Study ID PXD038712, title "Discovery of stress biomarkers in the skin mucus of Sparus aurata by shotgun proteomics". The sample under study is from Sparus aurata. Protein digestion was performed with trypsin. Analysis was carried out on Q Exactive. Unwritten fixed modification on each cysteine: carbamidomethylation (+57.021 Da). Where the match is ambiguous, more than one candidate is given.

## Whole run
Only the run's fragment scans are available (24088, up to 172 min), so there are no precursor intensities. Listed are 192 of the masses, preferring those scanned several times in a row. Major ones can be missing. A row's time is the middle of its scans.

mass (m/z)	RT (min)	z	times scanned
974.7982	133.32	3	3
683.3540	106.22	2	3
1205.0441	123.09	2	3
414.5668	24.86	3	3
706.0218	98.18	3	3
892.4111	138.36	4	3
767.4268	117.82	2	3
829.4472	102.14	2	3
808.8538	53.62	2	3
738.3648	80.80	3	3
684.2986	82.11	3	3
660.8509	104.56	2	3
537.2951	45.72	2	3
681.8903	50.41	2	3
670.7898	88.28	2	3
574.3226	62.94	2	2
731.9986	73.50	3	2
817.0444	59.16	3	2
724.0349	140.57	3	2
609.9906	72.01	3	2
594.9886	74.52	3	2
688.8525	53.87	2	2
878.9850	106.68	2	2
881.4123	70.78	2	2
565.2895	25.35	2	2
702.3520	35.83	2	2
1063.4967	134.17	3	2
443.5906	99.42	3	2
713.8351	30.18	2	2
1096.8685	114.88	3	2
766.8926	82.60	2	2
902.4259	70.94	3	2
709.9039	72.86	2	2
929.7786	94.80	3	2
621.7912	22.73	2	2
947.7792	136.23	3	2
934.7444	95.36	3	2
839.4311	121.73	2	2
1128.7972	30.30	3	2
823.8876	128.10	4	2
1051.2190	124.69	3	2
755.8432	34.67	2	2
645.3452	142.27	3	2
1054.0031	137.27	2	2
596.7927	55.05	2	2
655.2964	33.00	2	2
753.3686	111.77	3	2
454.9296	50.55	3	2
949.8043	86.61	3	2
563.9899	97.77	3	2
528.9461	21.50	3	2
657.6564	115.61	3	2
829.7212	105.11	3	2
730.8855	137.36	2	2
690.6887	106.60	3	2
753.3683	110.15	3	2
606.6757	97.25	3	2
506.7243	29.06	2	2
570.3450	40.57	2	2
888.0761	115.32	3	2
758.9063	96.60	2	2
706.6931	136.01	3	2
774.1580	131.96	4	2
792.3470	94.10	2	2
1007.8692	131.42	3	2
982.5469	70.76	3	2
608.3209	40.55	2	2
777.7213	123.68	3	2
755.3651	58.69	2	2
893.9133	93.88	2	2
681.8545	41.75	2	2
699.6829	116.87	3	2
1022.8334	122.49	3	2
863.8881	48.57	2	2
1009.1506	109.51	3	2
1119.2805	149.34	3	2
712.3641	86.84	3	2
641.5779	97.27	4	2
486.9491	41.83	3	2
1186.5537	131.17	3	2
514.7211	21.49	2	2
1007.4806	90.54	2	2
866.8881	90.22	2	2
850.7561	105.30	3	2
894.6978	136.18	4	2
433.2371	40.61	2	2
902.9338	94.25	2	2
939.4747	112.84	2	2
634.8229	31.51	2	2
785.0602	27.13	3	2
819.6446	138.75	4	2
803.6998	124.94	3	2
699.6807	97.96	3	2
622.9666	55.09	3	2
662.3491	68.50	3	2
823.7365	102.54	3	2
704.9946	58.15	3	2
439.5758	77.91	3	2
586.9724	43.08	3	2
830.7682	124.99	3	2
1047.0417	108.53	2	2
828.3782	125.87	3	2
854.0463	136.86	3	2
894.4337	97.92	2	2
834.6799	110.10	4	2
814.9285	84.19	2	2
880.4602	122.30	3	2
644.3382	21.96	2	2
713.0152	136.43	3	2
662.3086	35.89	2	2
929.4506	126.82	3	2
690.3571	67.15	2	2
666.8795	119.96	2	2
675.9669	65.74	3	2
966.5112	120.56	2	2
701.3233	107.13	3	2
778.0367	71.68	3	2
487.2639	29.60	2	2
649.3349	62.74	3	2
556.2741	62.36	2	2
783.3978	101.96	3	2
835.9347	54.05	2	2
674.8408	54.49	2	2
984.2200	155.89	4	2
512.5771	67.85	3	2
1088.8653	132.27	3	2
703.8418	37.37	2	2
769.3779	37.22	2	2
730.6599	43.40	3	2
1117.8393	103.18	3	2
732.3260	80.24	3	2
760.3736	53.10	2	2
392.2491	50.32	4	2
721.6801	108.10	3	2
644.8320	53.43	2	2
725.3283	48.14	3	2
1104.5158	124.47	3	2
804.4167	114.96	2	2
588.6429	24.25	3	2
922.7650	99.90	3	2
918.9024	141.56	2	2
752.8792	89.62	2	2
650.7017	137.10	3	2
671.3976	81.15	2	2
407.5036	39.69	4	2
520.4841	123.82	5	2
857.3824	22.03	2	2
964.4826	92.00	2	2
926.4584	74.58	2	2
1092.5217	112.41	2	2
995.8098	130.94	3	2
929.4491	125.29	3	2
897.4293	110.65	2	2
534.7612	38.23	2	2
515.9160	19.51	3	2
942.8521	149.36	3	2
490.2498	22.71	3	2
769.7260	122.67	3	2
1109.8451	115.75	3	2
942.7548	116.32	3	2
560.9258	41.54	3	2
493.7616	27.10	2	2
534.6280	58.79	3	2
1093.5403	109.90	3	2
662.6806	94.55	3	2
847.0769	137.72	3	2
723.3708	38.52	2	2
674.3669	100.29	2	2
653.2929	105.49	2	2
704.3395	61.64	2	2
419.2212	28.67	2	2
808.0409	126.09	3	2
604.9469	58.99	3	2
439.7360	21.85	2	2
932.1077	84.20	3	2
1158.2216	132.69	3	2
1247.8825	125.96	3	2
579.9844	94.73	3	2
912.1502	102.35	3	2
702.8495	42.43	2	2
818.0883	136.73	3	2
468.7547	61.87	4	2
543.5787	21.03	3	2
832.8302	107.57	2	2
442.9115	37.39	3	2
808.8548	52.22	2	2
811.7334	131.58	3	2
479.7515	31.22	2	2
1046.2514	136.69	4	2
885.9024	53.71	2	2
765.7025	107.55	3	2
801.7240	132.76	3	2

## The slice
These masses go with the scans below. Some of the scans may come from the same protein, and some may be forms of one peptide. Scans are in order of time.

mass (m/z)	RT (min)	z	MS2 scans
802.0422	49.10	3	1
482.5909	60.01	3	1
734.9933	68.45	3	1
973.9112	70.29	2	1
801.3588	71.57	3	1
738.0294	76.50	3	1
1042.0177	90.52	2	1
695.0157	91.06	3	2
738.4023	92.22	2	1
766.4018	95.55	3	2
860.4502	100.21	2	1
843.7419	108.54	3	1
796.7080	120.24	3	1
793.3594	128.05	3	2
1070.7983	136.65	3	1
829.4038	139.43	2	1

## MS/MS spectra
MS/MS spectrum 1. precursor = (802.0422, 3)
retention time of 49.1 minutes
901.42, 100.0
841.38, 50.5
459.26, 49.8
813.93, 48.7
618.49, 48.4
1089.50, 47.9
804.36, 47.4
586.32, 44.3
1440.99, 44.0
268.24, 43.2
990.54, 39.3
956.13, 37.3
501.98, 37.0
Candidates: {"QSQLQVVDDGSSATSPESESGPAK": 0.60}
Source protein: Dynactin subunit 1 (DCTN1, A0A671VPS1), if the peptide is right
Fragment matches: 459.26 y5 | 804.36 y8 | 901.42 y9 | 1089.50 y11

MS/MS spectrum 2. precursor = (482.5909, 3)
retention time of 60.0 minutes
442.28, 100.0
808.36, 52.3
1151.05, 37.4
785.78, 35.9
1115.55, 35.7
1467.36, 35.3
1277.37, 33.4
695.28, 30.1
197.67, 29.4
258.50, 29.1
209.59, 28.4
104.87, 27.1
Candidates: {"LMRYEDPVLGPR": 0.60}
Source protein: Leucine--tRNA ligase, cytoplasmic (LARS1, A0A671UWT6), if the peptide is right
Fragment matches: 442.28 y4 | 808.36 b6

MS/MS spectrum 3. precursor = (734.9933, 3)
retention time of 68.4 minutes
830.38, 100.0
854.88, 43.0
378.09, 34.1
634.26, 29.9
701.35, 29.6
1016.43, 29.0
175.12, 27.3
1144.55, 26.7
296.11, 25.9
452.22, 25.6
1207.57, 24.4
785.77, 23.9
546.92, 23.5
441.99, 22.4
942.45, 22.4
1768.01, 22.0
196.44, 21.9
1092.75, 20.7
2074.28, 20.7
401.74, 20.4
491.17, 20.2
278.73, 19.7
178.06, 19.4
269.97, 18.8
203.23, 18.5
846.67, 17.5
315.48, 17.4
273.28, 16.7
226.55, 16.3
Candidates: {"LGCYFCNDVVAPGDSTRDR isolated at M+1": 0.90}
Source protein: Ubiquitin-like modifier-activating enzyme ATG7 (ATG7, A0A671W3V5)
Fragment matches: 175.12 y1 | 452.22 y8++ | 854.88 y15++ | 1016.43 y17++

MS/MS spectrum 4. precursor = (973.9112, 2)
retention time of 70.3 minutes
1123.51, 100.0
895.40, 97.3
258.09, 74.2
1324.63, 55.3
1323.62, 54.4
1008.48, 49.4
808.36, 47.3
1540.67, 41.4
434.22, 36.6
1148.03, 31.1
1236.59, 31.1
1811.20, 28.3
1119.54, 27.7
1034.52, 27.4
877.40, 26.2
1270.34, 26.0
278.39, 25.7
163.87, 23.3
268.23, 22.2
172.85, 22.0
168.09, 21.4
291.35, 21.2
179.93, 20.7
Candidates: {"GSMMGCSIDISSSAESEAK": 0.90}
Source protein: Calpain 9 (CAPN9, A0A671TLG5)
Fragment matches: 258.09 b3-H2O | 434.22 y4 | 808.36 y8 | 877.40 y9-H2O | 895.40 y9 | 1008.48 y10 | 1123.51 y11 | 1236.59 y12 | 1323.62 y13 | 1324.63 y13 M+1 | 1540.67 y15

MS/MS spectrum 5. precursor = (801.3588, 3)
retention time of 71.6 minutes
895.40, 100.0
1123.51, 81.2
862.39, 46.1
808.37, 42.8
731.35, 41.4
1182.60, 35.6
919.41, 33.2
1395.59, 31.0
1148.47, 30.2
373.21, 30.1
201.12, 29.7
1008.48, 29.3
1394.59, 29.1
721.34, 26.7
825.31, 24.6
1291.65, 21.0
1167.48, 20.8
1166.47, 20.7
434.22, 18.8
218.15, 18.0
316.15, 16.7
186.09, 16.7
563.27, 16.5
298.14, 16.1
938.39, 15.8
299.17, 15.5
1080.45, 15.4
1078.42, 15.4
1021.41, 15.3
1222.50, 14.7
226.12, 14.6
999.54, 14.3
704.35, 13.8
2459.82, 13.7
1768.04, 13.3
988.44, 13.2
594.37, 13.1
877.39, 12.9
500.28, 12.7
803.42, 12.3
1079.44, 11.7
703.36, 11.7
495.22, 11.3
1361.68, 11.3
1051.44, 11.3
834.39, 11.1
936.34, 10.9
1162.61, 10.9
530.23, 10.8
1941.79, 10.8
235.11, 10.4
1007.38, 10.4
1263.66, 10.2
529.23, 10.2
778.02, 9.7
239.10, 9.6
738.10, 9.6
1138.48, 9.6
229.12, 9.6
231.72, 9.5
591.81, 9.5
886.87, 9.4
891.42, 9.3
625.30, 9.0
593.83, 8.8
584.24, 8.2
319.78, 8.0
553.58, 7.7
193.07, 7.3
Relative to scan 4, the neutral mass is about 455.25 Da heavier. The peaks in common include scan 4's y4, y8, y9, y10 and y11.
Candidates: {"ALDRGSMMGCSIDISSSAESEAK": 0.99}
Source protein: Calpain 9 (CAPN9, A0A671TLG5)
Fragment matches: 201.12 y2-NH3 | 218.15 y2 | 229.12 int. LD | 298.14 int. SID-H2O | 316.15 int. SID | 434.22 y4 | 563.27 y5 | 703.36 a7 | 721.34 y7 | 731.35 b7 | 808.37 y8 | 834.39 a8 | 862.39 b8 | 877.39 y9-H2O | 891.42 a9 | 895.40 y9 | 919.41 b9 | 1008.48 y10 | 1051.44 a10 | 1079.44 b10 | 1080.45 b10 M+1 | 1123.51 y11 | 1138.48 a11 | 1148.47 b11-H2O | 1166.47 b11 | 1167.48 b11 M+1 | 1394.59 b13 | 1395.59 b13 M+1

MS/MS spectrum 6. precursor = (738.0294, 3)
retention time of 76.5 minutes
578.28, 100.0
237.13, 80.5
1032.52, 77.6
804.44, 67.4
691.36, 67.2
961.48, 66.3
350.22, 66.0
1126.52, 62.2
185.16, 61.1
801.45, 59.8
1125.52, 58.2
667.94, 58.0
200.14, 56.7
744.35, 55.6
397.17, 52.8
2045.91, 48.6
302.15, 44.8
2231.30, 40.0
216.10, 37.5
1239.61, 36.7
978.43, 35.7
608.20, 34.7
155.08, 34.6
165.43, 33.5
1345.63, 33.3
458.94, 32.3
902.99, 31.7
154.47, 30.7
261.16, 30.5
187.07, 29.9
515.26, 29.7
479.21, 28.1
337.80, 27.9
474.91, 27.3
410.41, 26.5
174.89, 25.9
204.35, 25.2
Candidates: {"EGLDVSHIQGQDELLSSQEK": 0.60}
Source protein: Solute carrier family 12 member 2 (SLC12A2, A0A671XM00), if the peptide is right
Fragment matches: 187.07 b2 | 397.17 b4-H2O | 578.28 y5 | 691.36 y6 | 804.44 y7 | 961.48 b9-H2O

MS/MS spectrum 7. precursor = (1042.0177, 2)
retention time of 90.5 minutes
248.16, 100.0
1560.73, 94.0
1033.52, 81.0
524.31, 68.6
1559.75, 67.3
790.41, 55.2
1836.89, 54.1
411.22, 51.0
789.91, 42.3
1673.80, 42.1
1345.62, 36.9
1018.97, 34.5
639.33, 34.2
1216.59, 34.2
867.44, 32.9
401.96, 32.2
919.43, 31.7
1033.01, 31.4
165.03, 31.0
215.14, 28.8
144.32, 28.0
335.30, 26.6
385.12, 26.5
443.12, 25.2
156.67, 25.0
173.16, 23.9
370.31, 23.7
Candidates: {"EIFDSRGNPTVEVDLYTK": 0.90}
Source protein: phosphopyruvate hydratase (ENO1, A0A671TRG5)
Fragment matches: 215.14 a2 | 248.16 y2 | 411.22 y3 | 524.31 y4 | 639.33 y5 | 789.91 y14++ | 790.41 y14++ M+1 | 867.44 y7 | 919.43 b8 | 1033.01 precursor-H2O++ | 1033.52 precursor-NH3++ | 1216.59 b11 | 1345.62 b12 | 1559.75 b14

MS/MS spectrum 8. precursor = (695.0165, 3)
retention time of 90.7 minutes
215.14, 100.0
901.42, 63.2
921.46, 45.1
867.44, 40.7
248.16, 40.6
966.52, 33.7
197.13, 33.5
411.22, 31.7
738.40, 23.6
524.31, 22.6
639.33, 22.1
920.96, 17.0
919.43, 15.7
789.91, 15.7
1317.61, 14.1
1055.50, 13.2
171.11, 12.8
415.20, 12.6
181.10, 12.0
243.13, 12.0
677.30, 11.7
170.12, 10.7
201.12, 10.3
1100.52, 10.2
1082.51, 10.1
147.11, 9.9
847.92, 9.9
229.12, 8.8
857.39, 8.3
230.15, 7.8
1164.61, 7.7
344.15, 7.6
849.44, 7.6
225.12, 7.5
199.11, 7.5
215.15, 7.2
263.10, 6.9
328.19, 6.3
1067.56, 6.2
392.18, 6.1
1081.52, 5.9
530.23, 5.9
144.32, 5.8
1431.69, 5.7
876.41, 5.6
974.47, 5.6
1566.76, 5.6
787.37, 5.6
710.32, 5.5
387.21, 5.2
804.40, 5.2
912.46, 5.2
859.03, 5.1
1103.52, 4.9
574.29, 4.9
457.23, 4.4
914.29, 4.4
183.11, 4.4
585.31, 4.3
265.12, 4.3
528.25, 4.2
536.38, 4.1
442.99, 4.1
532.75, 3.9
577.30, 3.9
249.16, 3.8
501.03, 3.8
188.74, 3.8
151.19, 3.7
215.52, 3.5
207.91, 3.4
The same neutral mass as scan 7, at another charge and at about the same time. The peaks in common include that scan's b8, y2, y3, y4, y5, y7 and y14++.
Candidates: {"EIFDSRGNPTVEVDLYTK": 0.99}
Source protein: phosphopyruvate hydratase (ENO1, A0A671TRG5)
Fragment matches: 147.11 y1 | 171.11 int. PT-CO | 181.10 int. PT-H2O | 183.11 int. TV-H2O | 199.11 int. PT | 201.12 int. TV | 215.14 a2 | 225.12 b2-H2O | 229.12 int. VE | 230.15 y2-H2O | 243.13 b2 | 248.16 y2 | 263.10 int. FD | 265.12 int. YT | 328.19 int. VEV | 344.15 int. EVD | 392.18 int. DLY | 411.22 y3 | 415.20 int. SRGN | 457.23 int. EVDL | 524.31 y4 | 639.33 y5 | 738.40 y6 | 787.37 b7-H2O | 789.91 y14++ | 849.44 y7-H2O | 867.44 y7 | 901.42 b8-H2O | 919.43 b8 | 920.96 y16++ | 966.52 y8 | 1067.56 y9 | 1164.61 y10

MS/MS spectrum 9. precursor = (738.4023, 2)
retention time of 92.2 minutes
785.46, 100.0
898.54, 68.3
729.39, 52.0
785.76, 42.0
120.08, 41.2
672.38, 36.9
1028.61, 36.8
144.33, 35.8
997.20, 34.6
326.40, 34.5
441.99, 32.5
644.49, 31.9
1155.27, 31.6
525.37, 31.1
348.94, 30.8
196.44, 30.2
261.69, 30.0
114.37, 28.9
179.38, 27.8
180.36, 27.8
Candidates: {"QGTQYLLQAAGLGR": 0.60}
Source protein: Solute carrier family 12 member 2 (SLC12A2, A0A671XM00), if the peptide is right
Fragment matches: 672.38 y7 | 729.39 precursor-H2O++ | 785.46 y8 | 898.54 y9

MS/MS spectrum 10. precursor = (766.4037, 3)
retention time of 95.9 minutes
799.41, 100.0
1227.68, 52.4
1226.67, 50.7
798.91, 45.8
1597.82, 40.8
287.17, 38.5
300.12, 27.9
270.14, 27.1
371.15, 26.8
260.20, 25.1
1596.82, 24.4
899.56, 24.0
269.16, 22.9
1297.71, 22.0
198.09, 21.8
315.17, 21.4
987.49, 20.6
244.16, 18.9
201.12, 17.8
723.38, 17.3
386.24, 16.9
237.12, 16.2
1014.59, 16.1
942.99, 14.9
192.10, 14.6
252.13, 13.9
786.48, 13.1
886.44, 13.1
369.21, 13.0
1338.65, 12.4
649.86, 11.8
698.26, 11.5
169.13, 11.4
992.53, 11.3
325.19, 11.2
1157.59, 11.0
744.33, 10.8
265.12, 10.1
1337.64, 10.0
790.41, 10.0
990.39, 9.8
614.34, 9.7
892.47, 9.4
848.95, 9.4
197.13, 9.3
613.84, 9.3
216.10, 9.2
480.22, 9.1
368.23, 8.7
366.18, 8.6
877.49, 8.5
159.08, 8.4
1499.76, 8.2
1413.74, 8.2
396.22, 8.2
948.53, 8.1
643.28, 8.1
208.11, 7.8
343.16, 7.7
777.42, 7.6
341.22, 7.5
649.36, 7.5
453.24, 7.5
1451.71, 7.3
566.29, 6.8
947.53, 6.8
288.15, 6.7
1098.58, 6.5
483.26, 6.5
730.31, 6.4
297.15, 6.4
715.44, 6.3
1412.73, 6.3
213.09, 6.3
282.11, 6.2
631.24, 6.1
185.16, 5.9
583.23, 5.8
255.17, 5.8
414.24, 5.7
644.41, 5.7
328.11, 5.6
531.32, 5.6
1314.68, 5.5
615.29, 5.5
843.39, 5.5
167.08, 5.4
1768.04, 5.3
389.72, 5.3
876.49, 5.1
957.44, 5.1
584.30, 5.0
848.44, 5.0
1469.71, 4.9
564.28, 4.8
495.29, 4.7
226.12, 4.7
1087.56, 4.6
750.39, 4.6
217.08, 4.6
Candidates: {"GTGVVTSVPSDAPDDIAALRDIK": 0.99}
Source protein: Leucine--tRNA ligase, cytoplasmic (LARS1, A0A671UWT6)
Fragment matches: 159.08 b2 | 198.09 b3-H2O | 216.10 b3 | 260.20 y2 | 270.14 int. VTS-H2O | 282.11 int. PSD-H2O | 287.17 a4 | 288.15 int. VTS | 297.15 b4-H2O | 300.12 int. PSD | 315.17 b4 | 328.11 int. PDD | 371.15 int. PSDA | 386.24 a5 | 396.22 b5-H2O | 414.24 b5 | 531.32 y4 | 583.23 int. PSDAPD | 584.30 b7-H2O | 613.84 y11++ | 614.34 y11++ M+1 | 644.41 y5 | 649.36 y12++ | 649.86 y12++ M+1 | 715.44 y6 | 750.39 y14++ | 786.48 y7 | 790.41 y15-NH3++ | 798.91 y15++ | 848.44 y16++ | 848.95 y16++ M+1 | 899.56 y8 | 1014.59 y9 | 1226.67 y11 | 1227.68 y11 M+1 | 1297.71 y12 | 1412.73 y13 | 1413.74 y13 M+1 | 1499.76 y14 | 1596.82 y15 | 1597.82 y15 M+1

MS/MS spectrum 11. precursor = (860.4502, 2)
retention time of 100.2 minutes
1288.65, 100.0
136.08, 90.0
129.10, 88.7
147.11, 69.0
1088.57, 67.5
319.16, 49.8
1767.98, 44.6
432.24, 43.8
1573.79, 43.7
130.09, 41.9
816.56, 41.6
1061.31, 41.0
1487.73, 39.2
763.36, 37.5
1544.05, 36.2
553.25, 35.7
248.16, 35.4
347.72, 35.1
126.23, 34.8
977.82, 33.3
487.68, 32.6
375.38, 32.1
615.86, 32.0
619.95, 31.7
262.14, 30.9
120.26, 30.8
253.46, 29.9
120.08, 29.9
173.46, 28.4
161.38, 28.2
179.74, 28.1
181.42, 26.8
Candidates: {"YNQLLRIEEELGDK": 0.90}
Source protein: phosphopyruvate hydratase (ENO1, A0A671TRG5)
Fragment matches: 129.10 y1-H2O | 130.09 y1-NH3 | 136.08 immonium Y | 147.11 y1 | 262.14 y2 | 319.16 y3 | 432.24 y4 | 1288.65 b10 | 1573.79 b13

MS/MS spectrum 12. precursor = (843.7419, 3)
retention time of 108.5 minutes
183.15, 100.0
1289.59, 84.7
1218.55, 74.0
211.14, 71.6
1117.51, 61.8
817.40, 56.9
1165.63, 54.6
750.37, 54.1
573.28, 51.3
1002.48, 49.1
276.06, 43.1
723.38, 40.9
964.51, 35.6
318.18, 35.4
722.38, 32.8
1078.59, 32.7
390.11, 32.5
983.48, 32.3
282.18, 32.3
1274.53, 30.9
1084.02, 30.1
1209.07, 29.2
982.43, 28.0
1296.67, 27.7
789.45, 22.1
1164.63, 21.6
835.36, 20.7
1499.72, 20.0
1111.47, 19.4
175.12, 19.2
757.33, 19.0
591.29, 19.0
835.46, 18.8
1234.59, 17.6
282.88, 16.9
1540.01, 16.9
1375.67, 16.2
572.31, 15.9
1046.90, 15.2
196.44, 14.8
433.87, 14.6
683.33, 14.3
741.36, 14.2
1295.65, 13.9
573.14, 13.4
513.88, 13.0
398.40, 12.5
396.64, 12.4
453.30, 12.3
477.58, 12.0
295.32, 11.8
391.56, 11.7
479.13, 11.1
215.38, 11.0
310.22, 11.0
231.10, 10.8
Candidates: {"ISYSNPVRQPLYEFEDCLGGGK": 0.90}
Source protein: Ubiquitin-like modifier-activating enzyme ATG7 (ATG7, A0A671W3V5)
Fragment matches: 318.18 y4 | 591.29 y6 | 835.36 y8 | 982.43 y9 | 1111.47 y10 | 1274.53 y11

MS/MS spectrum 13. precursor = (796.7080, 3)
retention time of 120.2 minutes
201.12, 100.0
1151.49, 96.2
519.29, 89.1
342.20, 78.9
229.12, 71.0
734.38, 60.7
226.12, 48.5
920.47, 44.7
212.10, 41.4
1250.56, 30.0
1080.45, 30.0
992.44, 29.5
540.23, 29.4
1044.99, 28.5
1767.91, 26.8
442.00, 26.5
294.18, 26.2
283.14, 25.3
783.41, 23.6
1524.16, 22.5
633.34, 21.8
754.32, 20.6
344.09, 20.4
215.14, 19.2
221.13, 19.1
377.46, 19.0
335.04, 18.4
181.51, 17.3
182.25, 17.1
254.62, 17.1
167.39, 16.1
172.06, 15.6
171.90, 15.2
Candidates: {"GATAGGCRNFIDTFWTNPQFK": 0.90}
Source protein: Calpain 9 (CAPN9, A0A671TLG5)
Fragment matches: 212.10 b3-H2O | 283.14 b4-H2O | 294.18 y2 | 519.29 y4 | 633.34 y5 | 734.38 y6 | 920.47 y7 | 992.44 b10

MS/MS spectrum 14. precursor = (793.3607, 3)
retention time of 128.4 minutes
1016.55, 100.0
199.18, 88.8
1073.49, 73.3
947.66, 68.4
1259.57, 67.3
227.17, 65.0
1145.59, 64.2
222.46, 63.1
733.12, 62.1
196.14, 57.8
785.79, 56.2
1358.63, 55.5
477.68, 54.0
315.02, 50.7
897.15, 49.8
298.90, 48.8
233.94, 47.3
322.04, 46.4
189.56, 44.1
Candidates: {"ILQNSDDGEFWMEFEDFKK": 0.60}
Source protein: Calpain 9 (CAPN9, A0A671TLG5), if the peptide is right
Fragment matches: 199.18 a2 | 227.17 b2 | 1073.49 y8 | 1259.57 y9

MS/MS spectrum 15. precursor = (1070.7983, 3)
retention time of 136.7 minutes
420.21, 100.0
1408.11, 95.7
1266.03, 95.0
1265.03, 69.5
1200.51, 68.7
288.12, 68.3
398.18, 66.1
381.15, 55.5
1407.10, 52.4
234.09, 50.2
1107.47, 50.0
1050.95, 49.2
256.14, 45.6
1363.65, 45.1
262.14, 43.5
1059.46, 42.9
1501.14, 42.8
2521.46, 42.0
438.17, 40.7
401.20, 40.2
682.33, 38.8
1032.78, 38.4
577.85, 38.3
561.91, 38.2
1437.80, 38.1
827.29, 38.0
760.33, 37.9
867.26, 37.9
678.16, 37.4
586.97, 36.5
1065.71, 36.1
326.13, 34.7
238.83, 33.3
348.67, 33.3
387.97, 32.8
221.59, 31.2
Candidates: {"NPWGQVEWNGPWSDDSREWSYVDSADK": 0.60}
Source protein: Calpain 9 (CAPN9, A0A671TLG5), if the peptide is right
Fragment matches: 262.14 y2 | 381.15 b3-NH3 | 398.18 b3 | 420.21 y4 | 438.17 b4-NH3 | 682.33 b6 | 1032.78 y26+++ | 1107.47 y19++ | 1200.51 y20++ | 1265.03 y21++ | 1407.10 y24++

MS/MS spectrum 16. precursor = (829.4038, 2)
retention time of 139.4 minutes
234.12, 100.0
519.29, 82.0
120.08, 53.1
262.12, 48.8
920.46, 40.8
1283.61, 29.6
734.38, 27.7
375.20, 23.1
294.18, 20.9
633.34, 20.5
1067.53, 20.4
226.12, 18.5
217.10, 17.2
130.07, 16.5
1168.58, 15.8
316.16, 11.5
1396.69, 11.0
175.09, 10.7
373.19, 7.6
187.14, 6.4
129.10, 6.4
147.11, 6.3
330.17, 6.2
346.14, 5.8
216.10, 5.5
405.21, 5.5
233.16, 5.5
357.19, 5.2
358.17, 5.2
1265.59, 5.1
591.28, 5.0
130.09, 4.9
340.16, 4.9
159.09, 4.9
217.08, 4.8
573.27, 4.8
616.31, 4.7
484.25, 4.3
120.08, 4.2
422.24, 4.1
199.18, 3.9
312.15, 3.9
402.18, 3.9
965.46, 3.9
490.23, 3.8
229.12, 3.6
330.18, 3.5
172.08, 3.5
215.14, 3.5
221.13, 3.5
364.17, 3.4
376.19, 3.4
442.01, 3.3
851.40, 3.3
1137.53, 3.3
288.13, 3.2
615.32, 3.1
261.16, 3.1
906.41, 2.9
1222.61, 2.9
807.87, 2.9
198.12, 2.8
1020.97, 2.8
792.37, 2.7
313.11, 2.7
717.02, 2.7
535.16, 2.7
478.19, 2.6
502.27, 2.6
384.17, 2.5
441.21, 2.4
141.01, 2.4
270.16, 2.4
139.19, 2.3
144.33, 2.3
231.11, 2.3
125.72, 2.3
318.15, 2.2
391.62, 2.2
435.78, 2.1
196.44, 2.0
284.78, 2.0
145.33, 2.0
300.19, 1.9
Compared with scan 13, this peptide measures about 730.31 Da lighter. Shared peaks include that scan's y2, y4, y5, y6 and y7.
Candidates: {"NFIDTFWTNPQFK": 0.99}
Source protein: Calpain 9 (CAPN9, A0A671TLG5)
Fragment matches: 120.08 immonium F | 129.10 y1-H2O | 130.09 y1-NH3 | 147.11 y1 | 159.09 immonium W | 198.12 int. PQ-CO | 216.10 int. TN | 217.08 int. DT | 226.12 int. PQ | 229.12 int. ID | 233.16 int. FI-CO | 234.12 a2 | 261.16 int. FI | 262.12 b2 | 288.13 int. WT | 294.18 y2 | 312.15 int. IDT-H2O | 330.17 int. IDT | 340.16 int. NPQ | 357.19 b3-H2O | 358.17 b3-NH3 | 373.19 int. PQF | 375.20 b3 | 376.19 int. FID | 384.17 int. WTN-H2O | 402.18 int. WTN | 405.21 y3-NH3 | 422.24 y3 | 441.21 int. TNPQ | 490.23 b4 | 502.27 y4-NH3 | 519.29 y4 | 573.27 b5-H2O | 591.28 b5 | 616.31 y5-NH3 | 633.34 y5 | 734.38 y6 | 906.41 b7-H2O | 920.46 y7 | 1067.53 y8 | 1168.58 y9 | 1265.59 y10-H2O | 1283.61 y10 | 1396.69 y11

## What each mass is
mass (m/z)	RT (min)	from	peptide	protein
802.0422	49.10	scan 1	QSQLQVVDDGSSATSPESESGPAK (uncertain)	DCTN1, if the peptide is right
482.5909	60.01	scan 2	LMRYEDPVLGPR (uncertain)	LARS1, if the peptide is right
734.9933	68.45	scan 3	LGCYFCNDVVAPGDSTRDR isolated at M+1	ATG7
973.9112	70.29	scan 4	GSMMGCSIDISSSAESEAK	CAPN9
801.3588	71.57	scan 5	ALDRGSMMGCSIDISSSAESEAK	CAPN9
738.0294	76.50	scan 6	EGLDVSHIQGQDELLSSQEK (uncertain)	SLC12A2, if the peptide is right
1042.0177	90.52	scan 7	EIFDSRGNPTVEVDLYTK	ENO1
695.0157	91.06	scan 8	EIFDSRGNPTVEVDLYTK	ENO1
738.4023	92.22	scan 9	QGTQYLLQAAGLGR (uncertain)	SLC12A2, if the peptide is right
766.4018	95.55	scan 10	GTGVVTSVPSDAPDDIAALRDIK	LARS1
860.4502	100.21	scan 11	YNQLLRIEEELGDK	ENO1
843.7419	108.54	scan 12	ISYSNPVRQPLYEFEDCLGGGK	ATG7
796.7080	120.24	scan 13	GATAGGCRNFIDTFWTNPQFK	CAPN9
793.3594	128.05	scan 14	ILQNSDDGEFWMEFEDFKK (uncertain)	CAPN9, if the peptide is right
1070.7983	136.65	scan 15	NPWGQVEWNGPWSDDSREWSYVDSADK (uncertain)	CAPN9, if the peptide is right
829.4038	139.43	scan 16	NFIDTFWTNPQFK	CAPN9

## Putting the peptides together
- Scans 3 and 12: 2 peptides of Ubiquitin-like modifier-activating enzyme ATG7 (ATG7, A0A671W3V5). These scans cover residues 393-414 and 565-583 of its 720 residues.
- Scans 4, 5, 13 and 16: 4 peptides of Calpain 9 (CAPN9, A0A671TLG5). These scans cover residues 219-241 and 356-376 of its 685 residues. Scans 14 and 15 may belong here too.
- Scans 7, 8 and 11: 2 peptides of phosphopyruvate hydratase (ENO1, A0A671TRG5). These scans cover residues 10-27 and 407-420 of its 435 residues.